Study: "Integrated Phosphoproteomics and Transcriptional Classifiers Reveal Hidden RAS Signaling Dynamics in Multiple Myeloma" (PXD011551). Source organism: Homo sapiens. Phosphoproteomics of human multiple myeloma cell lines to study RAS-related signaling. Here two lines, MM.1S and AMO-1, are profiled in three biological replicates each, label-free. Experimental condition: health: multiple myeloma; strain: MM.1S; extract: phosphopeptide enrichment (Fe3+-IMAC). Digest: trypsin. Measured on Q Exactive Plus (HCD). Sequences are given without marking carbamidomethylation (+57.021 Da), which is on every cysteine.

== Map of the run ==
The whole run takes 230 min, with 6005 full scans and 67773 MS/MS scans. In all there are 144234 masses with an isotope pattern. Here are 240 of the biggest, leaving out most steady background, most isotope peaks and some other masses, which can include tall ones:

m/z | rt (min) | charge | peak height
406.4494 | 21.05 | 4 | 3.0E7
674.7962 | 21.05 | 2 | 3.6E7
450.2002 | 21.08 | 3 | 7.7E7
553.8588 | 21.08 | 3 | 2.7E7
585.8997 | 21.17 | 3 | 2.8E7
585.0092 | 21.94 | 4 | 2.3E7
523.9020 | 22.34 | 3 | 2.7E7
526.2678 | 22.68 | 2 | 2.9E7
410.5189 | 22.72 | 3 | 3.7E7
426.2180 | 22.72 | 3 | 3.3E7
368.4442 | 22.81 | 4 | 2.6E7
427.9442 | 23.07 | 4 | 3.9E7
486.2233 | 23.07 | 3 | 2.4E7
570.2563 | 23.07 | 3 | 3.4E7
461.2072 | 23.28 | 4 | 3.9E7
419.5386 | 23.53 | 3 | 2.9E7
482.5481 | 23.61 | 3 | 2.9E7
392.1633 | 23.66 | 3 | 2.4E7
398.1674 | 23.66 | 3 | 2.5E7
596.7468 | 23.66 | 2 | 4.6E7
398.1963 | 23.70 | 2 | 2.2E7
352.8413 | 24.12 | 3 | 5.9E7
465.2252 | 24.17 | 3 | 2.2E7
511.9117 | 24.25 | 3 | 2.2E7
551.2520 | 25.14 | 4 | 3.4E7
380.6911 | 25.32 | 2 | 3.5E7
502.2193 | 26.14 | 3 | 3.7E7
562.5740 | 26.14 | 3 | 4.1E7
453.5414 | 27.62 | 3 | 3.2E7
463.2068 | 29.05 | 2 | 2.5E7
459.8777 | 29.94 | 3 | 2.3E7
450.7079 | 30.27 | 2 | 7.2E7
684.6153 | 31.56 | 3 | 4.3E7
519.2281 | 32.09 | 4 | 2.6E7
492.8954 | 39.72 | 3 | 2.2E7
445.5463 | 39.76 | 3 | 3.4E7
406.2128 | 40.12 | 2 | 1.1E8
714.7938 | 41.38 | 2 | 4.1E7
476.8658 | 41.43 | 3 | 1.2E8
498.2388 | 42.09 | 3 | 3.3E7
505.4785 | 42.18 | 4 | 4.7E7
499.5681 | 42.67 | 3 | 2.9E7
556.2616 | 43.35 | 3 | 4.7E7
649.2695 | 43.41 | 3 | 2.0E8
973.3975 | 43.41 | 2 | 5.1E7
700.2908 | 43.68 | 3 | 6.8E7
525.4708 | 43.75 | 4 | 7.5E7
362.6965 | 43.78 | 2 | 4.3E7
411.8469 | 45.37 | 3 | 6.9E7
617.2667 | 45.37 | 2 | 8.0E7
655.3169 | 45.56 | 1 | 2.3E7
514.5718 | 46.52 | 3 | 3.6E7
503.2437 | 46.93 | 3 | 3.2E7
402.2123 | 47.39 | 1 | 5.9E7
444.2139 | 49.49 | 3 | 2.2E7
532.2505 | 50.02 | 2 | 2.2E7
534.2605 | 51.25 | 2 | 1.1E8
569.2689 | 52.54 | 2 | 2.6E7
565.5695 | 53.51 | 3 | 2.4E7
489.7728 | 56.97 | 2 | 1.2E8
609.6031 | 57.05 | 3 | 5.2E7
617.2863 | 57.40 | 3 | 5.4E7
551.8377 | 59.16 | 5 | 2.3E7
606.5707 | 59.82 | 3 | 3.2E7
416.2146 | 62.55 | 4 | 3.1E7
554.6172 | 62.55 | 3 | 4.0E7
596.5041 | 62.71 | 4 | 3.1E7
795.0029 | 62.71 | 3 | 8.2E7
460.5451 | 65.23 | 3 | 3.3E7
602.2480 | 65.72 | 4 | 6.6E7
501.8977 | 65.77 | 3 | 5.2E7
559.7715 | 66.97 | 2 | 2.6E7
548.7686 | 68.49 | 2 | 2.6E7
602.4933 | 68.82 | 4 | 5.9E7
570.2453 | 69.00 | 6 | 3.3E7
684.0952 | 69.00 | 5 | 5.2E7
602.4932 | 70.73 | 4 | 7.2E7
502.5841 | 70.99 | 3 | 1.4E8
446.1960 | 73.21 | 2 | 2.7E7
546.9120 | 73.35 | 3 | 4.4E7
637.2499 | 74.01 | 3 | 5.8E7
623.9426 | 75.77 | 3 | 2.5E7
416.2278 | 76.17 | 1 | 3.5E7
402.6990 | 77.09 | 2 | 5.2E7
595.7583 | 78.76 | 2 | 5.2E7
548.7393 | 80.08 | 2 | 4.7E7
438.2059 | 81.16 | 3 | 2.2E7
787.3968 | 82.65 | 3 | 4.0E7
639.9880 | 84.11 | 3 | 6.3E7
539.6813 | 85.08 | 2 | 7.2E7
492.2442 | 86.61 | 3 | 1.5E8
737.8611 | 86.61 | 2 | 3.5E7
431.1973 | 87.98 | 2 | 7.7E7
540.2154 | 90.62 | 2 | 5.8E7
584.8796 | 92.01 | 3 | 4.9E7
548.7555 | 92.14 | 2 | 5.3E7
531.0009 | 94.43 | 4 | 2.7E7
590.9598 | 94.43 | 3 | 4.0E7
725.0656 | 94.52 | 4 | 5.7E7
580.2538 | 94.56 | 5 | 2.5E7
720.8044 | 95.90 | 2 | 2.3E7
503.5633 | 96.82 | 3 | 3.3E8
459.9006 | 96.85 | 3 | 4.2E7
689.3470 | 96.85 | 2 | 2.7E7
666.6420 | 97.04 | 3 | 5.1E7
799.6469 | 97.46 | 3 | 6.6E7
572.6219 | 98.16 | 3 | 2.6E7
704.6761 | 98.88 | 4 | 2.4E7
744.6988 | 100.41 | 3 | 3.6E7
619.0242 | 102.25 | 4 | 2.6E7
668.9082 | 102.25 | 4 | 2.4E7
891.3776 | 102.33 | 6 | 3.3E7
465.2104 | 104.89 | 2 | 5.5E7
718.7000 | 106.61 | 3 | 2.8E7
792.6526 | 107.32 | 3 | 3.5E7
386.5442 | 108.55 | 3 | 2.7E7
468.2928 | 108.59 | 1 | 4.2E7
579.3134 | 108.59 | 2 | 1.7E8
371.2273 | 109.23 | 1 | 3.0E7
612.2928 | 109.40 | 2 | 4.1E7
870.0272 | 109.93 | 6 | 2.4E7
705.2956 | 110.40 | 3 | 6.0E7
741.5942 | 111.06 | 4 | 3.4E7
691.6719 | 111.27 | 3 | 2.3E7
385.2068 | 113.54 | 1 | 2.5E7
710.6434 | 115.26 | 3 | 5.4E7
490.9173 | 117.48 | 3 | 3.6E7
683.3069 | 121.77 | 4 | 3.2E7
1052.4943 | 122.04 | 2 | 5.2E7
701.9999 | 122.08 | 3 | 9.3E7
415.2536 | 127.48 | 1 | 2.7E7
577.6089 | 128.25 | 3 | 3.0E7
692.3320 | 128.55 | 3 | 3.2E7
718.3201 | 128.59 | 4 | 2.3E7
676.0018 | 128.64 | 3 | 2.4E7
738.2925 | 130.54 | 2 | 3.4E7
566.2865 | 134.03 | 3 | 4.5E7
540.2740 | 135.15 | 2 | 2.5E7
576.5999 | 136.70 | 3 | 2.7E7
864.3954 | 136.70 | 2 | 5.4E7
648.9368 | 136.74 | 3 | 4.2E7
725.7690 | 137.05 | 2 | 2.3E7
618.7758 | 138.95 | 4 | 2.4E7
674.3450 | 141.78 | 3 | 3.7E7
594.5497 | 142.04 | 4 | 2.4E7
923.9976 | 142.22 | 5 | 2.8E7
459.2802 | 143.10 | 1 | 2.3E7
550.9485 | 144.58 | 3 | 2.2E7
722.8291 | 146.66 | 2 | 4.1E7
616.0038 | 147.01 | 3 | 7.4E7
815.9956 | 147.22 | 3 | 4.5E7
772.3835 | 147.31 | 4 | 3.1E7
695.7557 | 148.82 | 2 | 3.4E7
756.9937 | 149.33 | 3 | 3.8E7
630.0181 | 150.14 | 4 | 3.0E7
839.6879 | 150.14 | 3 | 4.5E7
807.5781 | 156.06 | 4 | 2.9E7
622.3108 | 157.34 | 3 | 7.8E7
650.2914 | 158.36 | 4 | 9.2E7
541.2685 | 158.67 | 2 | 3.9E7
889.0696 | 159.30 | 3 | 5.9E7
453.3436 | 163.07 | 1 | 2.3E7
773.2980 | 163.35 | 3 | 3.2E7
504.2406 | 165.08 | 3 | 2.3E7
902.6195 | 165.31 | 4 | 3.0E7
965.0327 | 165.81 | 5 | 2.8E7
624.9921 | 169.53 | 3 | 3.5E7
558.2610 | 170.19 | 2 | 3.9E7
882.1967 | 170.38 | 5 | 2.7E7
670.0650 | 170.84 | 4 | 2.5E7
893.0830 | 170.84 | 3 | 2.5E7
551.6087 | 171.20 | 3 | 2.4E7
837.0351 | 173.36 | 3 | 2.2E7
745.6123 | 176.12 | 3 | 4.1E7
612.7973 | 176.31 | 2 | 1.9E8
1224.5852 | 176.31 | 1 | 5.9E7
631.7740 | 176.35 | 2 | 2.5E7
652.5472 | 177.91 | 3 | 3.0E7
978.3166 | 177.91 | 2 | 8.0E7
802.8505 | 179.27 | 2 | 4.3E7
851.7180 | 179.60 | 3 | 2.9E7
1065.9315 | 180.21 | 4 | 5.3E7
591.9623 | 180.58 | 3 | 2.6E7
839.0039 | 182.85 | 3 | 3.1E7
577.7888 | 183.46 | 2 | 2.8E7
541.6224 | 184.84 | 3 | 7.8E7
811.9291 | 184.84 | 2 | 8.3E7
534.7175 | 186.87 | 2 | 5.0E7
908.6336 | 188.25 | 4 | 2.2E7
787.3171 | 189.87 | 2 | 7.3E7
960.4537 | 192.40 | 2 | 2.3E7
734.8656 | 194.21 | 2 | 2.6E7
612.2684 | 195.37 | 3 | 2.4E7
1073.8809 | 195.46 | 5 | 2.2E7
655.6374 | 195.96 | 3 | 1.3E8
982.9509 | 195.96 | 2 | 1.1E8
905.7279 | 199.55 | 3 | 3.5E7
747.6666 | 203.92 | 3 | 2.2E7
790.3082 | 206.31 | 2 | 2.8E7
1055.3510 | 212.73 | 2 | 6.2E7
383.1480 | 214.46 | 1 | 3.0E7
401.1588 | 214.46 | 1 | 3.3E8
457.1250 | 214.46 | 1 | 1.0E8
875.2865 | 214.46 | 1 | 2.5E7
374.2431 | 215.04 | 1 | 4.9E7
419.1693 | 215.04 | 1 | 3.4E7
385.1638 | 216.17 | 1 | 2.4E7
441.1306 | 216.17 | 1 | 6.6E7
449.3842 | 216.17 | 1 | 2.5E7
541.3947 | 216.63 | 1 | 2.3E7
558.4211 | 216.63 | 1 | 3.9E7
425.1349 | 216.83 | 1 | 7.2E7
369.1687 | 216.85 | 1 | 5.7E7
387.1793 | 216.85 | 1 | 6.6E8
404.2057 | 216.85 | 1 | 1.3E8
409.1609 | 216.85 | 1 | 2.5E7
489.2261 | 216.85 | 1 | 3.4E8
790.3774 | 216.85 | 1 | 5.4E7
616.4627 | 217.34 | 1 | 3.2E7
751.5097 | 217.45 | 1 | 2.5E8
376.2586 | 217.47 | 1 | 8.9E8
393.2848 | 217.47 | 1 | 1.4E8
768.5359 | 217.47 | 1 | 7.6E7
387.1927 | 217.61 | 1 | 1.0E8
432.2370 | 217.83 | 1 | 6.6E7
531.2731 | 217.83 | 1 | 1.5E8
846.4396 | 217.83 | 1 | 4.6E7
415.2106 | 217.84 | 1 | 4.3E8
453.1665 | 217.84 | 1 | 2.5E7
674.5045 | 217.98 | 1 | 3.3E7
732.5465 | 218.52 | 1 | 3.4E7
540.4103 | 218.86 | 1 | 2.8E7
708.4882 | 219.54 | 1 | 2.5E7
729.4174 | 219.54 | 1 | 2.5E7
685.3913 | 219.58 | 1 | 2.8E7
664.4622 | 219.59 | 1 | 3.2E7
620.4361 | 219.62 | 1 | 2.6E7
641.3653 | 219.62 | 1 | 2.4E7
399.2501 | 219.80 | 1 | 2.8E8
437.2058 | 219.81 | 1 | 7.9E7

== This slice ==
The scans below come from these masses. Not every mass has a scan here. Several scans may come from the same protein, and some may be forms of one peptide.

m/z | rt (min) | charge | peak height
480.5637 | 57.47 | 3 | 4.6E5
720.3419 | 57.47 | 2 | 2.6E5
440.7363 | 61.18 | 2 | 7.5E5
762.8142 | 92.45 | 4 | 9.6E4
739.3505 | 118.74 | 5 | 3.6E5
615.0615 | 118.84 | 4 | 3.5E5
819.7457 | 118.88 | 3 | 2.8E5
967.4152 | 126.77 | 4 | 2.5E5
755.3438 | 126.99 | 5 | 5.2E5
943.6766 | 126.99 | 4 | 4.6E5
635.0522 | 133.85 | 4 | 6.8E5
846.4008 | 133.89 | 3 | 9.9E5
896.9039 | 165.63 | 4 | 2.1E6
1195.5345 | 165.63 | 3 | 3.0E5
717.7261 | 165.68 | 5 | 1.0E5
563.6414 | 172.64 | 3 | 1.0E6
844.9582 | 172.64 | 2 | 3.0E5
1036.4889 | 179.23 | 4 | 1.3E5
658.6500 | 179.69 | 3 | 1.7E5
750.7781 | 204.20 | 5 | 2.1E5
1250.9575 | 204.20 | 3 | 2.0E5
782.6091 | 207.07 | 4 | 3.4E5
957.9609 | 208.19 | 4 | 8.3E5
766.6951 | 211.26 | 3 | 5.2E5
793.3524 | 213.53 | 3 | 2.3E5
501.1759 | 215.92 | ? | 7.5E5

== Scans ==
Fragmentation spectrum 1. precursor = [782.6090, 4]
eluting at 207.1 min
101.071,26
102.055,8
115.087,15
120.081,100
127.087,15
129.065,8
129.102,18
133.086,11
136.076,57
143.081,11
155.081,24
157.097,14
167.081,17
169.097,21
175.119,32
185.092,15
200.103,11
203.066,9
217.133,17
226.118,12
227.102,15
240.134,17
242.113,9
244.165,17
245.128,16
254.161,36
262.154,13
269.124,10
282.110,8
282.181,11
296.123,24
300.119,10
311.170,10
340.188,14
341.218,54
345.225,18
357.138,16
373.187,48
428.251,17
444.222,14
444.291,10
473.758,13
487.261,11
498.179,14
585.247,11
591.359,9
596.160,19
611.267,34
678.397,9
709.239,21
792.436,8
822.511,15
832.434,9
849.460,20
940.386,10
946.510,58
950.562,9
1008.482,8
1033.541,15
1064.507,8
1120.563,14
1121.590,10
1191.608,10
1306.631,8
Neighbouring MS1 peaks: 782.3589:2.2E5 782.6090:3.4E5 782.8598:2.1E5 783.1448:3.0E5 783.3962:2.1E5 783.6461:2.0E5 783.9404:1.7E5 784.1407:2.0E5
Annotation:
m/z 175.12: y1 +R
m/z 345.23: y3 +GL
m/z 444.29: y4 +V
m/z 591.36: y5 +F
m/z 678.40: y6 +S
m/z 792.44: y7 +N
m/z 849.46: y8 +G
m/z 946.51: y9 +P
m/z 473.76: y9++
m/z 1033.54: y10 +S
m/z 1120.56: y11 +S
m/z 1191.61: y12 +A
m/z 1306.63: y13 +D
m/z 203.07: b2 +SD
m/z 596.16: b5 +S(+79.97)PE
m/z 709.24: b6 +I
m/z 832.43: y8-NH3
m/z 498.18: b5-H3PO4
m/z 611.27: b6-H3PO4
m/z 200.10: int AAG
m/z 226.12: int AGP
m/z 242.11: int GPS
m/z 269.12: int PGN
m/z 282.11: int PSD-H2O
m/z 300.12: int PSD
m/z 340.19: int PEI
m/z 357.14: int GPSD
m/z 373.19: int PFQ
m/z 444.22: int PFQA
m/z 585.25: int PSDGLD
m/z 101.07: immonium Q
m/z 102.06: immonium E
m/z 120.08: immonium F
Plausible peptides:
1) SDS(+79.97)PEIPFQAAAGPSDGLDASSPGNSFVGLR selected as M+1 (prob. 0.95)

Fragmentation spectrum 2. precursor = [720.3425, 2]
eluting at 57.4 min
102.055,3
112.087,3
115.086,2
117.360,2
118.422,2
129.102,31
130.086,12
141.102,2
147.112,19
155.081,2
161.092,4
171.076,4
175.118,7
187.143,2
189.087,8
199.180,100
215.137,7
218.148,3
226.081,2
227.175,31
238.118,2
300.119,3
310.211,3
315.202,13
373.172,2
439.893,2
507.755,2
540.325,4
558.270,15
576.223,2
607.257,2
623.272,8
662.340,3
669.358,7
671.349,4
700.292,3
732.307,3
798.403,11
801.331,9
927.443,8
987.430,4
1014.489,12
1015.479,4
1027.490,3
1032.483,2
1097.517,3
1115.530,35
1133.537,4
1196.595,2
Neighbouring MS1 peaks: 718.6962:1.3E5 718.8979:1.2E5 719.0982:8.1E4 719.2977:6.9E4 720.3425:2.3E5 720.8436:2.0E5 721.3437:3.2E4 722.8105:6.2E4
Annotation:
m/z 147.11: y1 +K
m/z 218.15: y2 +A
m/z 315.20: y3 +P
m/z 607.26: y10++
m/z 227.18: b2 +LI
m/z 129.10: y1-H2O
m/z 130.09: y1-NH3
m/z 540.33: y5-H3PO4
m/z 798.40: y7-H3PO4
m/z 927.44: y8-H3PO4
m/z 1014.49: y9-H3PO4
m/z 1115.53: y10-H3PO4
m/z 558.27: y10-H3PO4++
m/z 310.21: b3-H2O
m/z 199.18: a2
m/z 671.35: parent-H3PO4++
m/z 161.09: int TS-CO
m/z 171.08: int TS-H2O
m/z 187.14: int IT-CO
m/z 189.09: int TS
m/z 215.14: int IT
m/z 102.06: immonium E
m/z 112.09: immonium R-NH3
Plausible peptides:
1) LITSEEERS(+79.97)PAK (prob. 0.99)

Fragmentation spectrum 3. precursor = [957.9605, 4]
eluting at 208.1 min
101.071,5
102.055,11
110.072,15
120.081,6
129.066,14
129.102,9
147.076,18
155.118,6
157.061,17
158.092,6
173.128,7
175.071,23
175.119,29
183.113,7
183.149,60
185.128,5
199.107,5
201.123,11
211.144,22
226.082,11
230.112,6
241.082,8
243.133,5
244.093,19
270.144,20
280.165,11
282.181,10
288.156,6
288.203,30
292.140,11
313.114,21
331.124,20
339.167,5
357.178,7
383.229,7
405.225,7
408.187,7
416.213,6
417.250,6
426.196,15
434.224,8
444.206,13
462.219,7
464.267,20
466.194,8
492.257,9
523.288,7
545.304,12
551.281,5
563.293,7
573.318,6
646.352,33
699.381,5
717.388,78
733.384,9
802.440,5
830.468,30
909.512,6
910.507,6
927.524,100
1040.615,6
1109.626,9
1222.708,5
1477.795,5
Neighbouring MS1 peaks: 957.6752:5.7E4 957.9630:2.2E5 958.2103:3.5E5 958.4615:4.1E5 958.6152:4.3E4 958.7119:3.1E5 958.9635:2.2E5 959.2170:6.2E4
Annotation:
m/z 175.12: y1 +R
m/z 288.20: y2 +L
m/z 417.25: y3 +E
m/z 545.30: y4 +Q
m/z 717.39: y6 +AT
m/z 830.47: y7 +I
m/z 927.52: y8 +P
m/z 464.27: y8++
m/z 1040.62: y9 +L
m/z 175.07: b2 +SS
m/z 462.22: b5 +SSL
m/z 158.09: y1-NH3
m/z 699.38: y6-H2O
m/z 909.51: y8-H2O
m/z 910.51: y8-NH3
m/z 1109.63: y10-H3PO4
m/z 1222.71: y11-H3PO4
m/z 157.06: b2-H2O
m/z 244.09: b3-H2O
m/z 331.12: b4-H2O
m/z 444.21: b5-H2O
m/z 147.08: a2
m/z 434.22: a5
m/z 173.13: int SL-CO
m/z 183.11: int SL-H2O
m/z 183.15: int LP-CO
m/z 185.13: int LA
m/z 201.12: int SL
m/z 211.14: int LP
m/z 230.11: int TQ
m/z 243.13: int EL
m/z 270.14: int SSL-H2O
m/z 282.18: int PIA
m/z 288.16: int SSL
m/z 292.14: int PGH
m/z 383.23: int PIAT
m/z 405.23: int PGHI
m/z 101.07: immonium Q
m/z 102.06: immonium E
m/z 110.07: immonium H
Plausible peptides:
1) SSSSLLASPGHIS(+79.97)VKEPT(+79.97)PSIASDIS(+79.97)LPIATQELR (prob. 0.25)
2) SSSSLLASPGHISVKEPT(+79.97)PS(+79.97)IASDIS(+79.97)LPIATQELR (prob. 0.20)
3) SSSSLLASPGHIS(+79.97)VKEPTPS(+79.97)IASDIS(+79.97)LPIATQELR (prob. 0.15)
4) SSSSLLAS(+79.97)PGHIS(+79.97)VKEPT(+79.97)PSIASDISLPIATQELR (prob. 0.10)
The site of the modification is ambiguous.

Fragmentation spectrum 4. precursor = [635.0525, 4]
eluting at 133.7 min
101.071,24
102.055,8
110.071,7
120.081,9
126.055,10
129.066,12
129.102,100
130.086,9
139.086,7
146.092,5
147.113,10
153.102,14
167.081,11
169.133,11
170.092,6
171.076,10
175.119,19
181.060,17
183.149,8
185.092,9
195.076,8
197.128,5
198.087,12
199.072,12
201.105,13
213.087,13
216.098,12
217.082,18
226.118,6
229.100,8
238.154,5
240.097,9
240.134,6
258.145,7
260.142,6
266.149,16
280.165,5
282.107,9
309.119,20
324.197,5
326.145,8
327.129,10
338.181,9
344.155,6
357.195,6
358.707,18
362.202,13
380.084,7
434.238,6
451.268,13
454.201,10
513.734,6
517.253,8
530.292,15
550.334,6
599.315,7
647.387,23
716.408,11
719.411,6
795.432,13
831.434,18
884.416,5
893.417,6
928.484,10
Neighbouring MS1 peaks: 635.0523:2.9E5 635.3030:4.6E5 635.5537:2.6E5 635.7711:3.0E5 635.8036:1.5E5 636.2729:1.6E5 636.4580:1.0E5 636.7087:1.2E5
Annotation:
m/z 147.11: y1 +K
m/z 362.20: y3 +SQ
m/z 530.29: y5 +PA
m/z 893.42: y8 +PVS(+79.97)
m/z 216.10: b2 +QS
m/z 344.16: b3 +Q
m/z 129.10: y1-H2O
m/z 130.09: y1-NH3
m/z 258.15: y2-NH3
m/z 599.32: y6-H3PO4
m/z 795.43: y8-H3PO4
m/z 198.09: b2-H2O
m/z 199.07: b2-NH3
m/z 326.15: b3-H2O
m/z 327.13: b3-NH3
m/z 454.20: b4-H2O
m/z 101.07: a1
m/z 357.20: int PMK
Plausible peptides:
1) QSQQPMKPIS(+79.97)PVKDPVS(+79.97)PASQK (prob. 0.90)

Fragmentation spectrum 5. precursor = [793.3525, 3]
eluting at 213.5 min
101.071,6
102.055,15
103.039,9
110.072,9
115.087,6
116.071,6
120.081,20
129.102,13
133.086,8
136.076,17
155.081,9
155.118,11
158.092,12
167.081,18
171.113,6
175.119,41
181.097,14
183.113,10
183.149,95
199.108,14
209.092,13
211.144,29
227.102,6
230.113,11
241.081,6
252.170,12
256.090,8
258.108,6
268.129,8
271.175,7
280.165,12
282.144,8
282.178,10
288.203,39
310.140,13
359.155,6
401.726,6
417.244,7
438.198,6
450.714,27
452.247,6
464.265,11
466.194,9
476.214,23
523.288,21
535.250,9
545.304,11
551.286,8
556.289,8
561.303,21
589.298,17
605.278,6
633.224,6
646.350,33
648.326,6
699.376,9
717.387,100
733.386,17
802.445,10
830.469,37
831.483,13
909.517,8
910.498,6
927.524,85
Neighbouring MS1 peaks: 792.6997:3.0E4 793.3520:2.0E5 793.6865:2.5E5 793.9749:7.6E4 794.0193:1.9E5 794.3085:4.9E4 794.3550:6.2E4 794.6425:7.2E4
Annotation:
m/z 175.12: y1 +R
m/z 288.20: y2 +L
m/z 417.24: y3 +E
m/z 545.30: y4 +Q
m/z 646.35: y5 +T
m/z 717.39: y6 +A
m/z 830.47: y7 +I
m/z 927.52: y8 +P
m/z 464.27: y8++
m/z 227.10: b2 +EP
m/z 158.09: y1-NH3
m/z 271.18: y2-NH3
m/z 699.38: y6-H2O
m/z 909.52: y8-H2O
m/z 910.50: y8-NH3
m/z 209.09: b2-H2O
m/z 310.14: b3-H3PO4
m/z 102.06: a1
m/z 199.11: a2
m/z 183.15: int LP-CO
m/z 211.14: int LP
m/z 230.11: int TQ
m/z 258.11: int QE
m/z 282.18: int PIA
m/z 359.16: int TQE
m/z 101.07: immonium Q
Plausible peptides:
1) EPT(+79.97)PSIAS(+79.97)DIS(+79.97)LPIATQELR (prob. 0.40)
2) EPT(+79.97)PS(+79.97)IASDIS(+79.97)LPIATQELR (prob. 0.25)
3) EPT(+79.97)PS(+79.97)IAS(+79.97)DISLPIATQELR (prob. 0.20)
4) EPTPS(+79.97)IAS(+79.97)DIS(+79.97)LPIATQELR (prob. 0.10)
The site of the modification is ambiguous.

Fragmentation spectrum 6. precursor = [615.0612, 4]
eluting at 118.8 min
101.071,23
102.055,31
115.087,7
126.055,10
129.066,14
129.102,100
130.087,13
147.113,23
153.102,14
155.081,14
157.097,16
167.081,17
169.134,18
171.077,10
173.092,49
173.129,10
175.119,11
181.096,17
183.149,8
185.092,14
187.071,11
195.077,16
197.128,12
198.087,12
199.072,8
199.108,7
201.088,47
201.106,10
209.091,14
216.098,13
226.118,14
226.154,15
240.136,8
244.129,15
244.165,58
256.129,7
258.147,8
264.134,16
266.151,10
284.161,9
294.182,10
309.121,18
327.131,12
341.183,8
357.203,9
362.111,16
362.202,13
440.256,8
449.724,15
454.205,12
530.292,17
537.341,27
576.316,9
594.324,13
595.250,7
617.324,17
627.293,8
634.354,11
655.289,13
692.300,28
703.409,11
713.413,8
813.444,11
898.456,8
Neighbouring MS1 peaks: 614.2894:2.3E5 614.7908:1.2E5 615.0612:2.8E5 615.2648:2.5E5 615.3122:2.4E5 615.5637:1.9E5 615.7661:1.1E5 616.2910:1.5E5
Against scan 4, this peptide measures about 79.97 Da lighter. Recurring here: that scan's b2, y1, y3 and y5. Moved by the same mass: that scan's y8 to 813.44.
Annotation:
m/z 147.11: y1 +K
m/z 362.20: y3 +SQ
m/z 530.29: y5 +PA
m/z 617.32: y6 +S
m/z 813.44: y8 +PV
m/z 216.10: b2 +QS
m/z 129.10: y1-H2O
m/z 130.09: y1-NH3
m/z 258.15: y2-NH3
m/z 173.09: y3-NH3++
m/z 198.09: b2-H2O
m/z 199.07: b2-NH3
m/z 327.13: b3-NH3
m/z 454.21: b4-H2O
m/z 101.07: a1
m/z 256.13: int SPA
m/z 266.15: int PVS-H2O
m/z 284.16: int PVS
m/z 341.18: int KDP
Plausible peptides:
1) QSQQPMKPIS(+79.97)PVKDPVSPASQK (prob. 0.90)

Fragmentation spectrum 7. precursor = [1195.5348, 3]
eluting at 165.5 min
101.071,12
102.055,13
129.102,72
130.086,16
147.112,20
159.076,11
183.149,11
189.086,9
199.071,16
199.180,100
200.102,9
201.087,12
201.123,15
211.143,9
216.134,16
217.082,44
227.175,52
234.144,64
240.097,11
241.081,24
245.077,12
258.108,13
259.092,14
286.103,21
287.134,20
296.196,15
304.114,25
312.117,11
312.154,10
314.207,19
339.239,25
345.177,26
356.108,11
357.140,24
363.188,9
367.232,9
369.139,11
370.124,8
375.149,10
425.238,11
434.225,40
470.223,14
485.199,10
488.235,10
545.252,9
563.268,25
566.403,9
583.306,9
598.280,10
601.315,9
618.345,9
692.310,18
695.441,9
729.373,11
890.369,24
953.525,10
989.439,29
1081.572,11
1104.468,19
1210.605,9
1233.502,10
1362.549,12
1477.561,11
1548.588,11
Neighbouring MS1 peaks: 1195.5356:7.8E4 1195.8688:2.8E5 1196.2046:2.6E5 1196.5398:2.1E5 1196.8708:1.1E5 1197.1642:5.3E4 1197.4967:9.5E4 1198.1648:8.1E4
Annotation:
m/z 147.11: y1 +K
m/z 234.14: y2 +S
m/z 363.19: y3 +E
m/z 434.23: y4 +A
m/z 563.27: y5 +E
m/z 692.31: y6 +E
m/z 227.18: b2 +LL
m/z 314.21: b3 +S
m/z 601.32: b6 +ESA
m/z 729.37: b7 +Q
m/z 129.10: y1-H2O
m/z 130.09: y1-NH3
m/z 216.13: y2-H2O
m/z 345.18: y3-H2O
m/z 545.25: y5-H2O
m/z 890.37: y8-H3PO4
m/z 989.44: y9-H3PO4
m/z 1104.47: y10-H3PO4
m/z 1233.50: y11-H3PO4
m/z 1362.55: y12-H3PO4
m/z 296.20: b3-H2O
m/z 425.24: b4-H2O
m/z 583.31: b6-H2O
m/z 199.18: a2
m/z 159.08: int SA
m/z 183.15: int PL-CO
m/z 189.09: int SE-CO
m/z 199.07: int SE-H2O
m/z 200.10: int AQ
m/z 201.09: int EA
m/z 201.12: int LS
m/z 211.14: int PL
m/z 217.08: int SE
m/z 240.10: int EQ-H2O
m/z 241.08: int EE-H2O
m/z 245.08: int DE
m/z 258.11: int EQ
m/z 259.09: int EE
m/z 286.10: int SES-H2O
m/z 287.13: int SAQ
m/z 304.11: int SES
m/z 339.24: int PLK
m/z 375.15: int SESA
m/z 566.40: int PLKKV
m/z 695.44: int PLKKVE
m/z 101.07: immonium Q
m/z 102.06: immonium E
Plausible peptides:
1) LLSESAQPLKKVEEEQEADEEDVS(+79.97)EEEAESK (prob. 0.99)

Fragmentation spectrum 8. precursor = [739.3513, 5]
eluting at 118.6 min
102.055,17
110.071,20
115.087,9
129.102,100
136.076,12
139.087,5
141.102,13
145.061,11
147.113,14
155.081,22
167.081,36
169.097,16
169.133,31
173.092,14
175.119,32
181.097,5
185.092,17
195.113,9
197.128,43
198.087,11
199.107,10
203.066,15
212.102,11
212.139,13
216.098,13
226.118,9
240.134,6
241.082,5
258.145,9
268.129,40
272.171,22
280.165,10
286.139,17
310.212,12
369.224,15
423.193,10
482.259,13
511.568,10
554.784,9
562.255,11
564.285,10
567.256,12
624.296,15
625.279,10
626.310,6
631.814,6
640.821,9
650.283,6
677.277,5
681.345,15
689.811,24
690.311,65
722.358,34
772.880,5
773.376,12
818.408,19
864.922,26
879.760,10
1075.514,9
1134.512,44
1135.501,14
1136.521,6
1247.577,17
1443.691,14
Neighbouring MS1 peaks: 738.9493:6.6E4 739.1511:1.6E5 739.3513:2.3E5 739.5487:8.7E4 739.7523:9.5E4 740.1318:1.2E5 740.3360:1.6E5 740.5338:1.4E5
Annotation:
m/z 147.11: y1 +K
m/z 690.31: y6
m/z 818.41: y7 +K
m/z 1134.51: y11
m/z 1247.58: y12 +I
m/z 624.30: y12++
m/z 1443.69: y14 +PV
m/z 722.36: y14++
m/z 772.88: y15++ +T
m/z 864.92: y17++ +PS
m/z 689.81: b13++
m/z 511.57: b15+++ +PG
m/z 129.10: y1-H2O
m/z 258.15: y2-H2O
m/z 212.14: b2-H2O
m/z 640.82: b13-H3PO4++
m/z 1075.51: b23-H3PO4++
m/z 212.10: int GPG
m/z 268.13: int PST-H2O
m/z 286.14: int PST
m/z 310.21: int PVI
m/z 482.26: int PSTPV
m/z 102.06: immonium E
m/z 110.07: immonium H
m/z 773.38: y15++ 13C
Plausible peptides:
1) KTSIKSHMSGS(+79.97)PGPGGSNTAPSTPVIGGSDKPGMEEK selected as M+2 (prob. 0.45)
2) KTSIKS(+79.97)HMSGSPGPGGSNTAPSTPVIGGSDKPGMEEK selected as M+2 (prob. 0.15)
3) KTSIKSHMS(+79.97)GSPGPGGSNTAPSTPVIGGSDKPGMEEK selected as M+2 (prob. 0.10)
4) KTS(+79.97)IKSHMSGSPGPGGSNTAPSTPVIGGSDKPGMEEK selected as M+2 (prob. 0.10)
The site of the modification is ambiguous.

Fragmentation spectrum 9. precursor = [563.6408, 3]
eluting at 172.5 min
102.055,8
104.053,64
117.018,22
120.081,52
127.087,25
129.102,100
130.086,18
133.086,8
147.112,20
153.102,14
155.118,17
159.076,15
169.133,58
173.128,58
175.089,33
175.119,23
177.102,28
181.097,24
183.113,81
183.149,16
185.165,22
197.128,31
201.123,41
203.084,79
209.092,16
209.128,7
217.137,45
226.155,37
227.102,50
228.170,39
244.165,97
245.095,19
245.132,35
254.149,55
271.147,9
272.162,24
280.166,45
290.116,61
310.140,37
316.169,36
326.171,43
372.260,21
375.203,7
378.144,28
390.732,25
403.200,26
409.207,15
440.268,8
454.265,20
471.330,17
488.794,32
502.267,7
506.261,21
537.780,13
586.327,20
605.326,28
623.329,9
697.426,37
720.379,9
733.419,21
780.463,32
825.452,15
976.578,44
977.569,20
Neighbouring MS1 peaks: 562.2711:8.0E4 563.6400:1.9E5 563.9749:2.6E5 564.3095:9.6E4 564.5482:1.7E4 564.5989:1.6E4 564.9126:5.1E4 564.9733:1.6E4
Annotation:
m/z 147.11: y1 +K
m/z 244.17: y2 +P
m/z 372.26: y3 +K
m/z 471.33: y4 +V
m/z 697.43: y6 +PE
m/z 537.78: y9++ +PVT(+79.97)
m/z 201.12: b2 +LS
m/z 272.16: b3 +A
m/z 403.20: b4 +M
m/z 129.10: y1-H2O
m/z 130.09: y1-NH3
m/z 226.16: y2-H2O
m/z 780.46: y7-H3PO4
m/z 390.73: y7-H3PO4++
m/z 440.27: y8-H3PO4++
m/z 976.58: y9-H3PO4
m/z 488.79: y9-H3PO4++
m/z 183.11: b2-H2O
m/z 254.15: b3-H2O
m/z 173.13: a2
m/z 375.20: a4
m/z 290.12: int SAM
m/z 316.17: int AML
m/z 326.17: int PEV
m/z 378.14: int PVT(+79.97)
m/z 454.27: int PEVK
m/z 102.06: immonium E
m/z 104.05: immonium M
Plausible peptides:
1) LSAMLVPVT(+79.97)PEVKPK (prob. 0.99)

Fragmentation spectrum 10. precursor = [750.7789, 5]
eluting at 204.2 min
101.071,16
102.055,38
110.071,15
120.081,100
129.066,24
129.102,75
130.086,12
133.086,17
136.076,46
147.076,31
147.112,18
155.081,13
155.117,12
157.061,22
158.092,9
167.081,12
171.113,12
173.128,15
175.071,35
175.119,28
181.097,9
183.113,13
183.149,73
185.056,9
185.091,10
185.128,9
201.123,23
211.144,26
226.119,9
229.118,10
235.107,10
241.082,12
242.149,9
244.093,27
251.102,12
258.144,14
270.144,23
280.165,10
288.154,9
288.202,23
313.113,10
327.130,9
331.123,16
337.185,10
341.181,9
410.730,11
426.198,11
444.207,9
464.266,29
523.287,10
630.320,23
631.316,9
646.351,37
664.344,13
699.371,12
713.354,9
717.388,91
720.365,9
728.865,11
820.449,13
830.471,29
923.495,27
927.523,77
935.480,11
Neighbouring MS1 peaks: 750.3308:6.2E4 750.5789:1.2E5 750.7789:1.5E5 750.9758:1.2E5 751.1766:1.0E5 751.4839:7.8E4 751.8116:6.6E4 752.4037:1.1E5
Annotation:
m/z 175.12: y1 +R
m/z 288.20: y2 +L
m/z 717.39: y6
m/z 830.47: y7 +I
m/z 927.52: y8 +P
m/z 464.27: y8++
m/z 175.07: b2 +SS
m/z 158.09: y1-NH3
m/z 699.37: y6-H2O
m/z 157.06: b2-H2O
m/z 244.09: b3-H2O
m/z 331.12: b4-H2O
m/z 444.21: b5-H2O
m/z 147.08: a2
m/z 270.14: int SSL-H2O
m/z 288.15: int SSL
m/z 101.07: immonium Q
m/z 102.06: immonium E
m/z 110.07: immonium H
Plausible peptides:
1) SSSSLLAS(+79.97)PGHISVKEPT(+79.97)PSIASDISLPIATQELR selected as M+1 (prob. 0.15)
2) SSSSLLAS(+79.97)PGHIS(+79.97)VKEPTPSIASDISLPIATQELR selected as M+1 (prob. 0.05)
3) SSSSLLAS(+79.97)PGHISVKEPTPSIASDIS(+79.97)LPIATQELR selected as M+1 (prob. 0.05)
4) SSSSLLAS(+79.97)PGHISVKEPTPS(+79.97)IASDISLPIATQELR selected as M+1 (prob. 0.05)
The site of the modification is ambiguous.

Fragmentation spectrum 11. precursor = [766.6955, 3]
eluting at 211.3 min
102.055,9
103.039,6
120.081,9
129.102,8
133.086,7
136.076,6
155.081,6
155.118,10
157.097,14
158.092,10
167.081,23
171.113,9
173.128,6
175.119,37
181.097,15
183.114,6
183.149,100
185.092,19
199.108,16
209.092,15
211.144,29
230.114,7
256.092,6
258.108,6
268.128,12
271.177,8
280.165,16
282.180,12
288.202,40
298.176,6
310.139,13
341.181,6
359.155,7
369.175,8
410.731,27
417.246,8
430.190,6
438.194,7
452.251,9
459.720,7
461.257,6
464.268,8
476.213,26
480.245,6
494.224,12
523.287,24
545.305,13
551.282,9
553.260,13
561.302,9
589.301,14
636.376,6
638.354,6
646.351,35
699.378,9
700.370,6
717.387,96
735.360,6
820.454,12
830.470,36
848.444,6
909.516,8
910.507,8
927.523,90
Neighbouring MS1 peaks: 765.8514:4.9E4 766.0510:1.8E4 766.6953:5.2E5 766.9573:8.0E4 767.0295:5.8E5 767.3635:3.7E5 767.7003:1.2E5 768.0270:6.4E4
Annotation:
m/z 175.12: y1 +R
m/z 288.20: y2 +L
m/z 417.25: y3 +E
m/z 545.31: y4 +Q
m/z 646.35: y5 +T
m/z 717.39: y6 +A
m/z 830.47: y7 +I
m/z 927.52: y8 +P
m/z 464.27: y8++
m/z 158.09: y1-NH3
m/z 271.18: y2-NH3
m/z 699.38: y6-H2O
m/z 700.37: y6-NH3
m/z 909.52: y8-H2O
m/z 910.51: y8-NH3
m/z 209.09: b2-H2O
m/z 310.14: b3-H3PO4
m/z 494.22: b5-H3PO4
m/z 102.06: a1
m/z 199.11: a2
m/z 157.10: int PS-CO
m/z 167.08: int PS-H2O
m/z 183.15: int LP-CO
m/z 185.09: int PS
m/z 211.14: int LP
m/z 230.11: int TQ
m/z 258.11: int QE
m/z 280.17: int PSI-H2O
m/z 282.18: int PIA
m/z 298.18: int PSI
m/z 359.16: int TQE
m/z 430.19: int ATQE
Plausible peptides:
1) EPT(+79.97)PSIASDIS(+79.97)LPIATQELR (prob. 0.35)
2) EPT(+79.97)PSIAS(+79.97)DISLPIATQELR (prob. 0.25)
3) EPTPSIAS(+79.97)DIS(+79.97)LPIATQELR (prob. 0.15)
4) EPTPS(+79.97)IASDIS(+79.97)LPIATQELR (prob. 0.10)
The site of the modification is ambiguous.

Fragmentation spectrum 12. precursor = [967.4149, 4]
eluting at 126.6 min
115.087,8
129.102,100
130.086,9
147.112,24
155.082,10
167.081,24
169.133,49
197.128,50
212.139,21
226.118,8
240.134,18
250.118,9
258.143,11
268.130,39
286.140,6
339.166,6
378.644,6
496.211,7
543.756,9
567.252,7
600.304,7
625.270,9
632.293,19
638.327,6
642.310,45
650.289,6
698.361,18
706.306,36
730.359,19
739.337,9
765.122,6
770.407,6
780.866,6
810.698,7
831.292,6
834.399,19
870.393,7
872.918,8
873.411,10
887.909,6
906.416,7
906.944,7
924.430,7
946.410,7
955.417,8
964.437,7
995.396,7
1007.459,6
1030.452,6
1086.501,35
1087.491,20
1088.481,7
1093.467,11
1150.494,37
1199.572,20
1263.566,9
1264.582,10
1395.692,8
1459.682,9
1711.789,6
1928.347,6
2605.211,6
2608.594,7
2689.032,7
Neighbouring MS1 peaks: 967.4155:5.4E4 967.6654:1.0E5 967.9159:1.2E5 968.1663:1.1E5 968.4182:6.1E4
Annotation: no ion series assigned
Plausible peptides: unknown

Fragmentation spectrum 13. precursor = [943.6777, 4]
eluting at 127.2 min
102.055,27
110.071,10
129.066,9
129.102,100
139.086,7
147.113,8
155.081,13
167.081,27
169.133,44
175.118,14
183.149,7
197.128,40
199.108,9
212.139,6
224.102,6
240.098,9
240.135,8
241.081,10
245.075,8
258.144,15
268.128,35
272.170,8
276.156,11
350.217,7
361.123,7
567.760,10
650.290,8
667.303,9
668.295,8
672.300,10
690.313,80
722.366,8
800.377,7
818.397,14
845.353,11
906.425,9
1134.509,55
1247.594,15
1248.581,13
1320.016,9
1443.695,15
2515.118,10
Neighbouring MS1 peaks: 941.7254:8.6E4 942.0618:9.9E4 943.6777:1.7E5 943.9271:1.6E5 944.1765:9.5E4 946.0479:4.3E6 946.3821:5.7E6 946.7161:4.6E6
Annotation: no ion series assigned
Plausible peptides: unknown

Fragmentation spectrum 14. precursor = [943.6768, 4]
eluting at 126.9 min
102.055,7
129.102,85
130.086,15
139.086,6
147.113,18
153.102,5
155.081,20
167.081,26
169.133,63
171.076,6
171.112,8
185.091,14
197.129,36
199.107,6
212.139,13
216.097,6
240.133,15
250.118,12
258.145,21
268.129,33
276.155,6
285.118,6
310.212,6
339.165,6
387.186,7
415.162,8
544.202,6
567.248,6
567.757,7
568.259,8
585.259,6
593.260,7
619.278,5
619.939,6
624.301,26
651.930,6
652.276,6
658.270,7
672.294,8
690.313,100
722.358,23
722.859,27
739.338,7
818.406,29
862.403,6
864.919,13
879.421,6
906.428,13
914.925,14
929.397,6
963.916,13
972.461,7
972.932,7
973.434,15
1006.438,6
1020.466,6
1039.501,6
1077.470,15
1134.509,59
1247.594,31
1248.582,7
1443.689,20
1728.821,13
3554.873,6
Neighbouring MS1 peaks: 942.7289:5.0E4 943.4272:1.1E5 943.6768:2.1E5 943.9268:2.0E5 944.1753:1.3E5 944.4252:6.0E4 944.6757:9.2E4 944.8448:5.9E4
Annotation:
m/z 147.11: y1 +K
m/z 276.16: y2 +E
m/z 593.26: y5 +GME
m/z 690.31: y6 +P
m/z 818.41: y7 +K
m/z 1020.47: y9 +SD
m/z 1134.51: y11 +GG
m/z 567.76: y11++
m/z 1247.59: y12 +I
m/z 624.30: y12++
m/z 722.36: y14++ +PV
m/z 864.92: y17++ +PST
m/z 129.10: y1-H2O
m/z 130.09: y1-NH3
m/z 258.15: y2-H2O
m/z 387.19: y3-H2O
m/z 672.29: y6-H2O
m/z 212.14: b2-H2O
m/z 972.93: b20-H3PO4++
m/z 155.08: int PG
m/z 167.08: int PS-H2O
m/z 169.13: int PV-CO
m/z 171.11: int IG
m/z 185.09: int PS
m/z 197.13: int PV
m/z 199.11: int TP
m/z 216.10: int NT
m/z 310.21: int PVI
m/z 415.16: int PGME
m/z 544.20: int PGMEE
m/z 102.06: immonium E
m/z 568.26: y11++ 13C
m/z 722.86: y14++ 13C
m/z 973.43: b20-H3PO4++ 13C
Plausible peptides:
1) KTSIKS(+79.97)HMSGS(+79.97)PGPGGSNTAPSTPVIGGSDKPGMEEK selected as M+1 (prob. 0.15)
2) KTS(+79.97)IKSHMSGS(+79.97)PGPGGSNTAPSTPVIGGSDKPGMEEK selected as M+1 (prob. 0.15)
3) KTSIKSHMS(+79.97)GS(+79.97)PGPGGSNTAPSTPVIGGSDKPGMEEK selected as M+1 (prob. 0.10)
4) KT(+79.97)SIKSHMSGS(+79.97)PGPGGSNTAPSTPVIGGSDKPGMEEK selected as M+1 (prob. 0.10)
The site of the modification is ambiguous.

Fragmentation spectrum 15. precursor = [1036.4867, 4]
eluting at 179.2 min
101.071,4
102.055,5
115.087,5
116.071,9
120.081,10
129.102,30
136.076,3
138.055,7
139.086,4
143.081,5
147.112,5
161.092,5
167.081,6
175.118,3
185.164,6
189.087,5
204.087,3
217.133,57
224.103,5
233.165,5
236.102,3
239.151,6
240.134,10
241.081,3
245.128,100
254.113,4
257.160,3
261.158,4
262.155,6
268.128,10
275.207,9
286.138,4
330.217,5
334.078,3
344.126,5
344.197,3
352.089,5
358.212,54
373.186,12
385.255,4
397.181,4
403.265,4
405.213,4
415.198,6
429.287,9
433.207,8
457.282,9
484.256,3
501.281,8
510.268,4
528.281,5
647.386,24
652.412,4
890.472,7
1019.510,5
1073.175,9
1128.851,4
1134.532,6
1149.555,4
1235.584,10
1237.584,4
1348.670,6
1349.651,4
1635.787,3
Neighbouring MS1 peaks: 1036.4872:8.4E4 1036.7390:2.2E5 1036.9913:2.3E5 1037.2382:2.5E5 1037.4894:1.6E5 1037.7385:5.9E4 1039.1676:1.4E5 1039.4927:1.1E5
Annotation:
m/z 147.11: y1 +K
m/z 275.21: y2 +K
m/z 403.27: y3 +Q
m/z 647.39: y5 +PF
m/z 890.47: y8 +GGE
m/z 1019.51: y9 +E
m/z 1235.58: y11 +SE
m/z 1348.67: y12 +L
m/z 1237.58: y33+++
m/z 189.09: b2 +ST
m/z 286.14: b3 +P
m/z 433.21: b4 +F
m/z 129.10: y1-H2O
m/z 385.26: y3-H2O
m/z 268.13: b3-H2O
m/z 415.20: b4-H2O
m/z 528.28: b5-H2O
m/z 161.09: a2
m/z 405.21: a4
m/z 334.08: int PSS(+79.97)-H2O
m/z 344.13: int PMD
m/z 352.09: int PSS(+79.97)
m/z 358.21: int PFI
m/z 373.19: int PFQ
m/z 457.28: int PFIV
m/z 501.28: int PFQK
m/z 101.07: immonium Q
m/z 102.06: immonium E
m/z 120.08: immonium F
Plausible peptides:
1) STPFIVPSS(+79.97)PTEQEGRQDKPMDTSVLSEEGGEPFQKK (prob. 0.45)
2) STPFIVPS(+79.97)SPTEQEGRQDKPMDTSVLSEEGGEPFQKK (prob. 0.15)
3) STPFIVPSSPTEQEGRQDKPMDTS(+79.97)VLSEEGGEPFQKK (prob. 0.15)
4) STPFIVPSSPTEQEGRQDKPMDT(+79.97)SVLSEEGGEPFQKK (prob. 0.05)
The site of the modification is ambiguous.

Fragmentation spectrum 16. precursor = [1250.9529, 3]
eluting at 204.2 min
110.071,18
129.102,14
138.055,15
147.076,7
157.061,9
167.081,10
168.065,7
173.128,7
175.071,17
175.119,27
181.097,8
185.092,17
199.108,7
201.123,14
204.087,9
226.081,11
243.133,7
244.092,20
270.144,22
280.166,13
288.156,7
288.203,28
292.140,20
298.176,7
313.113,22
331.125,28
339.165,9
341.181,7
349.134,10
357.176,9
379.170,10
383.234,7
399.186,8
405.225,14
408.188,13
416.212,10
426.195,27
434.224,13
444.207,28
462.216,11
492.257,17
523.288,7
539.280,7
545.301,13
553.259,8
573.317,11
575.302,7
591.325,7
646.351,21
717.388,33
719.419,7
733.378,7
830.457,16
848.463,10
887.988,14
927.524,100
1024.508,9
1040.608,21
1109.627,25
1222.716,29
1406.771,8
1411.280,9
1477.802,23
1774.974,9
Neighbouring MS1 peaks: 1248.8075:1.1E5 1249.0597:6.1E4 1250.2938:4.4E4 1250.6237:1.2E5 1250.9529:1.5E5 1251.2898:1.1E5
Annotation:
m/z 175.12: y1 +R
m/z 288.20: y2 +L
m/z 545.30: y4 +QE
m/z 717.39: y6 +AT
m/z 927.52: y8 +PI
m/z 1040.61: y9 +L
m/z 175.07: b2 +SS
m/z 349.13: b4 +SS
m/z 462.22: b5 +L
m/z 575.30: b6 +L
m/z 733.38: b8 +AS
m/z 1024.51: b11 +PGH
m/z 1109.63: y10-H3PO4
m/z 1222.72: y11-H3PO4
m/z 848.46: y16-H3PO4++
m/z 157.06: b2-H2O
m/z 244.09: b3-H2O
m/z 331.13: b4-H2O
m/z 444.21: b5-H2O
m/z 147.08: a2
m/z 434.22: a5
m/z 167.08: int SP-H2O
m/z 173.13: int SL-CO
m/z 185.09: int SP
m/z 201.12: int SL
m/z 243.13: int EL
m/z 270.14: int SSL-H2O
m/z 280.17: int PSI-H2O
m/z 288.16: int SSL
m/z 292.14: int PGH
m/z 298.18: int PSI
m/z 379.17: int SPGH
m/z 405.23: int PGHI
m/z 492.26: int PGHIS
m/z 591.33: int PGHISV
m/z 110.07: immonium H
Plausible peptides:
1) SSSSLLASPGHISVKEPT(+79.97)PSIASDIS(+79.97)LPIATQELR selected as M+2 (prob. 0.30)
2) SSSSLLASPGHIS(+79.97)VKEPTPSIASDIS(+79.97)LPIATQELR selected as M+2 (prob. 0.25)
3) SSSSLLASPGHISVKEPTPSIAS(+79.97)DIS(+79.97)LPIATQELR selected as M+2 (prob. 0.20)
4) SSSSLLASPGHISVKEPTPS(+79.97)IASDIS(+79.97)LPIATQELR selected as M+2 (prob. 0.15)
The site of the modification is ambiguous.

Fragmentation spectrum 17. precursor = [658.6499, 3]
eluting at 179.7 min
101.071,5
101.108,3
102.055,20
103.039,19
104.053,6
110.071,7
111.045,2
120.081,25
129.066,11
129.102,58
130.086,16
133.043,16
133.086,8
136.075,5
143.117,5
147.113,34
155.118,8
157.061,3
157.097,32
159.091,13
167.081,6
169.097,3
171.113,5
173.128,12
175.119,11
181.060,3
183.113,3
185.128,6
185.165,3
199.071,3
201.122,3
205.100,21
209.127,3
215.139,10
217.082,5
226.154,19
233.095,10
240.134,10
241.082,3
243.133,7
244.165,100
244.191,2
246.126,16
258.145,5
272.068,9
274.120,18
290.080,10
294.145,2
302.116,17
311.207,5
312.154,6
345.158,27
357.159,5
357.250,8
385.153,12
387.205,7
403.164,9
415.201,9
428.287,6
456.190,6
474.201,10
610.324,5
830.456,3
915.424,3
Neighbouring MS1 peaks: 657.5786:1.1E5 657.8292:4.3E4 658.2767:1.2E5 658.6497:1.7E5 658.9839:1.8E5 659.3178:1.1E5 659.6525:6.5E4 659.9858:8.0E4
Annotation:
m/z 147.11: y1 +K
m/z 244.17: y2 +P
m/z 357.25: y3 +I
m/z 428.29: y4 +A
m/z 233.10: b2 +TM
m/z 129.10: y1-H2O
m/z 130.09: y1-NH3
m/z 226.15: y2-H2O
m/z 302.12: b3-H3PO4
m/z 415.20: b4-H3PO4
m/z 205.10: a2
m/z 345.16: int CIA
m/z 385.15: int LEC-H2O
m/z 403.16: int LEC
m/z 474.20: int ECIA
m/z 101.11: immonium K
m/z 102.06: immonium E
m/z 104.05: immonium M
m/z 133.04: immonium C(cam)
Plausible peptides:
1) TMS(+79.97)IKESSSLECIAIPK (prob. 0.50)
2) TMSIKESSS(+79.97)LECIAIPK (prob. 0.20)
3) TMSIKESS(+79.97)SLECIAIPK (prob. 0.15)
4) TMSIKES(+79.97)SSLECIAIPK (prob. 0.10)
The site of the modification is ambiguous.

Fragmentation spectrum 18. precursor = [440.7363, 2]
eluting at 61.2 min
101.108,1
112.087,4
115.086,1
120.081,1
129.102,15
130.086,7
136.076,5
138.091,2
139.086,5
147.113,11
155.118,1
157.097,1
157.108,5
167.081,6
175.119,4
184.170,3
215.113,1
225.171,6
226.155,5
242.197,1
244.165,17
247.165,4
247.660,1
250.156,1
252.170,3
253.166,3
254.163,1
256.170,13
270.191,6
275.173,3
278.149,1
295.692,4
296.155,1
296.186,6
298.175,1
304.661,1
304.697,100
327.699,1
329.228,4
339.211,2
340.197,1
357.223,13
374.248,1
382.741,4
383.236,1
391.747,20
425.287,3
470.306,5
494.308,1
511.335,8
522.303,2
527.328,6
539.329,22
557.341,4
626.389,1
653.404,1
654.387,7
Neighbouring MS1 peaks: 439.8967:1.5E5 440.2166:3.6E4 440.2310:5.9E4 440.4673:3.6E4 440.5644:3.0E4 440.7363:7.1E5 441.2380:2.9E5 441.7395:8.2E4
Annotation:
m/z 147.11: y1 +K
m/z 244.17: y2 +P
m/z 270.19: b2 +RL
m/z 357.22: b3 +S
m/z 470.31: b4 +L
m/z 129.10: y1-H2O
m/z 130.09: y1-NH3
m/z 226.16: y2-H2O
m/z 626.39: y6-H3PO4
m/z 253.17: b2-NH3
m/z 339.21: b3-H2O
m/z 340.20: b3-NH3
m/z 539.33: b5-H3PO4
m/z 242.20: a2
m/z 329.23: a3
m/z 391.75: parent-H3PO4++
m/z 101.11: immonium K
m/z 112.09: immonium R-NH3
Plausible peptides:
1) RLSLS(+79.97)PK (prob. 0.95)

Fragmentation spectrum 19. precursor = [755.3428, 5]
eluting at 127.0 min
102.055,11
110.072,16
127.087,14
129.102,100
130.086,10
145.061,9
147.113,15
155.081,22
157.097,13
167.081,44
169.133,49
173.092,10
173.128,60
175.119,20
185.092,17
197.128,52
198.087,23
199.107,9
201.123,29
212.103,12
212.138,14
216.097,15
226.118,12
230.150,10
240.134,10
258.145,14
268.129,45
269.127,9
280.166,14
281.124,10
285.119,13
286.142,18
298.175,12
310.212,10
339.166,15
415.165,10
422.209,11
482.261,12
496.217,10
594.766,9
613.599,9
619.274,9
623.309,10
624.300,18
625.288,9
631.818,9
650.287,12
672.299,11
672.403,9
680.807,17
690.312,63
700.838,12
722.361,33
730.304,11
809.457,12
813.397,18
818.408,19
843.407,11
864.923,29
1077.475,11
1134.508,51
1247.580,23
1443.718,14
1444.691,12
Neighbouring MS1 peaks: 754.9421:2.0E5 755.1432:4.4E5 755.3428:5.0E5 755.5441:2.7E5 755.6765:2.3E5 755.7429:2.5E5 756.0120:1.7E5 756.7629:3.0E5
Annotation:
m/z 147.11: y1 +K
m/z 690.31: y6
m/z 818.41: y7 +K
m/z 1077.48: y10 +GSD
m/z 1134.51: y11 +G
m/z 1247.58: y12 +I
m/z 624.30: y12++
m/z 1443.72: y14 +PV
m/z 722.36: y14++
m/z 864.92: y17++ +PST
m/z 230.15: b2 +KT
m/z 129.10: y1-H2O
m/z 130.09: y1-NH3
m/z 258.15: y2-H2O
m/z 672.30: y6-H2O
m/z 212.14: b2-H2O
m/z 680.81: b13-H3PO4++
m/z 212.10: int GPG
m/z 268.13: int PST-H2O
m/z 280.17: int TPV-H2O
m/z 286.14: int PST
m/z 298.18: int TPV
m/z 310.21: int PVI
m/z 415.17: int PGME
m/z 482.26: int PSTPV
m/z 496.22: int SIKS(+79.97)
m/z 102.06: immonium E
m/z 110.07: immonium H
Plausible peptides:
1) KTSIKS(+79.97)HMSGS(+79.97)PGPGGSNTAPSTPVIGGSDKPGMEEK selected as M+2 (prob. 0.25)
2) KTS(+79.97)IKSHMSGS(+79.97)PGPGGSNTAPSTPVIGGSDKPGMEEK selected as M+2 (prob. 0.20)
3) KTSIKSHMS(+79.97)GS(+79.97)PGPGGSNTAPSTPVIGGSDKPGMEEK selected as M+2 (prob. 0.20)
4) KTSIKS(+79.97)HMS(+79.97)GSPGPGGSNTAPSTPVIGGSDKPGMEEK selected as M+2 (prob. 0.05)
The site of the modification is ambiguous.

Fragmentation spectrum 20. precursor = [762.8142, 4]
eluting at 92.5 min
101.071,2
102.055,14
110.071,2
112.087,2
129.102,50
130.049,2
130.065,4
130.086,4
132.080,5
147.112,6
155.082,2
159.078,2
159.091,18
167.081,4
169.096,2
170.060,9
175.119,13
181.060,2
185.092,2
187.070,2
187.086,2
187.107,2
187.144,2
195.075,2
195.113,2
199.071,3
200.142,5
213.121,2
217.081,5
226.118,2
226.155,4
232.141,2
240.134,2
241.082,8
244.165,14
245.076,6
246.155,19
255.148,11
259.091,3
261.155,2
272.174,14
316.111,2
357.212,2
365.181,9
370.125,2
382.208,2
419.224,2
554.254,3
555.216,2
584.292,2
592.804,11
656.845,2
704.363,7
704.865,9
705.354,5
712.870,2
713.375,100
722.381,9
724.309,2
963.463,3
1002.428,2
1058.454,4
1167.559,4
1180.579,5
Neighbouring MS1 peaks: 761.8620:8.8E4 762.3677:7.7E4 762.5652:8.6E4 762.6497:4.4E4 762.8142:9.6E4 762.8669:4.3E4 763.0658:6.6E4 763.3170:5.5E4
Annotation:
m/z 147.11: y1 +K
m/z 261.16: y2 +N
m/z 419.22: y4 +GT
m/z 382.21: y7++ +SKE
m/z 963.46: y9 +AE
m/z 357.21: b3 +KVE
m/z 1058.45: b9
m/z 129.10: y1-H2O
m/z 130.09: y1-NH3
m/z 101.07: immonium Q
m/z 102.06: immonium E
Plausible peptides:
1) KVEEEQEADEEDVS(+79.97)EEEAESKEGTNK selected as M+1 (prob. 0.65)
2) KVEEEQEADEEDVSEEEAES(+79.97)KEGTNK selected as M+1 (prob. 0.10)
The site of the modification is ambiguous.

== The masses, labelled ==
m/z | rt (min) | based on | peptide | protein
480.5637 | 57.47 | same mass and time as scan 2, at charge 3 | LITSEEERS(+79.97)PAK | TP53BP1
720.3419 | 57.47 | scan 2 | LITSEEERS(+79.97)PAK | TP53BP1
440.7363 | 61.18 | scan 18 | RLSLS(+79.97)PK | SGO1
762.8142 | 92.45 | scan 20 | KVEEEQEADEEDVS(+79.97)EEEAESKEGTNK selected as M+1 (uncertain) | TMX1, if the peptide is right
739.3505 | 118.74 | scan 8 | KTSIKSHMSGS(+79.97)PGPGGSNTAPSTPVIGGSDKPGMEEK selected as M+2 (site uncertain) | ESYT2
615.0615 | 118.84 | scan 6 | QSQQPMKPIS(+79.97)PVKDPVSPASQK | TP53BP1
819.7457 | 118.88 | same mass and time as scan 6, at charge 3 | QSQQPMKPIS(+79.97)PVKDPVSPASQK | TP53BP1
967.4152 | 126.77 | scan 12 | unknown | -
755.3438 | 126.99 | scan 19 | KTSIKS(+79.97)HMSGS(+79.97)PGPGGSNTAPSTPVIGGSDKPGMEEK selected as M+2 (only a guess) | ESYT2, if the peptide is right
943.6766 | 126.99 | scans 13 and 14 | KTSIKS(+79.97)HMSGS(+79.97)PGPGGSNTAPSTPVIGGSDKPGMEEK selected as M+1 (only a guess) | ESYT2, if the peptide is right
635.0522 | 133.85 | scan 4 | QSQQPMKPIS(+79.97)PVKDPVS(+79.97)PASQK | TP53BP1
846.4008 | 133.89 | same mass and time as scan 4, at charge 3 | QSQQPMKPIS(+79.97)PVKDPVS(+79.97)PASQK | TP53BP1
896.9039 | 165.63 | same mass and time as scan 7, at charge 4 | LLSESAQPLKKVEEEQEADEEDVS(+79.97)EEEAESK | TMX1
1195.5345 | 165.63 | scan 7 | LLSESAQPLKKVEEEQEADEEDVS(+79.97)EEEAESK | TMX1
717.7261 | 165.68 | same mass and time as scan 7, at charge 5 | LLSESAQPLKKVEEEQEADEEDVS(+79.97)EEEAESK | TMX1
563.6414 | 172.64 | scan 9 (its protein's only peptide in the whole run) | LSAMLVPVT(+79.97)PEVKPK | HMGN5 (rests on one peptide)
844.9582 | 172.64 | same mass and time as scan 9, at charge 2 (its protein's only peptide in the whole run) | LSAMLVPVT(+79.97)PEVKPK | HMGN5 (rests on one peptide)
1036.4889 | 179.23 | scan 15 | STPFIVPSS(+79.97)PTEQEGRQDKPMDTSVLSEEGGEPFQKK (site uncertain) | TP53BP1
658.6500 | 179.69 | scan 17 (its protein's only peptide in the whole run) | TMS(+79.97)IKESSSLECIAIPK (site uncertain) | ZNF451 (rests on one peptide)
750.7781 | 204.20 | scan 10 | SSSSLLAS(+79.97)PGHISVKEPT(+79.97)PSIASDISLPIATQELR selected as M+1 (only a guess) | ESYT2, if the peptide is right
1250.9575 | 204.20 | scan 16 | SSSSLLASPGHISVKEPT(+79.97)PSIASDIS(+79.97)LPIATQELR selected as M+2 (site uncertain) | ESYT2
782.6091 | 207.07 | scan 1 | SDS(+79.97)PEIPFQAAAGPSDGLDASSPGNSFVGLR selected as M+1 | TP53BP1
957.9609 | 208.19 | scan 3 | SSSSLLASPGHIS(+79.97)VKEPT(+79.97)PSIASDIS(+79.97)LPIATQELR (only a guess) | ESYT2, if the peptide is right
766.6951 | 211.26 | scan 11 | EPT(+79.97)PSIASDIS(+79.97)LPIATQELR (site uncertain) | ESYT2
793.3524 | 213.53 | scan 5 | EPT(+79.97)PSIAS(+79.97)DIS(+79.97)LPIATQELR (site uncertain) | ESYT2
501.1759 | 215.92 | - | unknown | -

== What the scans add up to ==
- Scans 1, 2, 4, 6 and 15: 4 peptides of TP53-binding protein 1 (TP53BP1, Q12888). These scans cover residues 372-408, 1085-1106, 1460-1490 and 1670-1681 of its 1972 residues.
- Scans 5, 8, 11 and 16: 3 peptides of Extended synaptotagmin-2 (ESYT2, A0FGR8). These scans cover residues 683-719 and 736-770 of its 921 residues. Scans 3, 10, 14 and 19 may belong here too.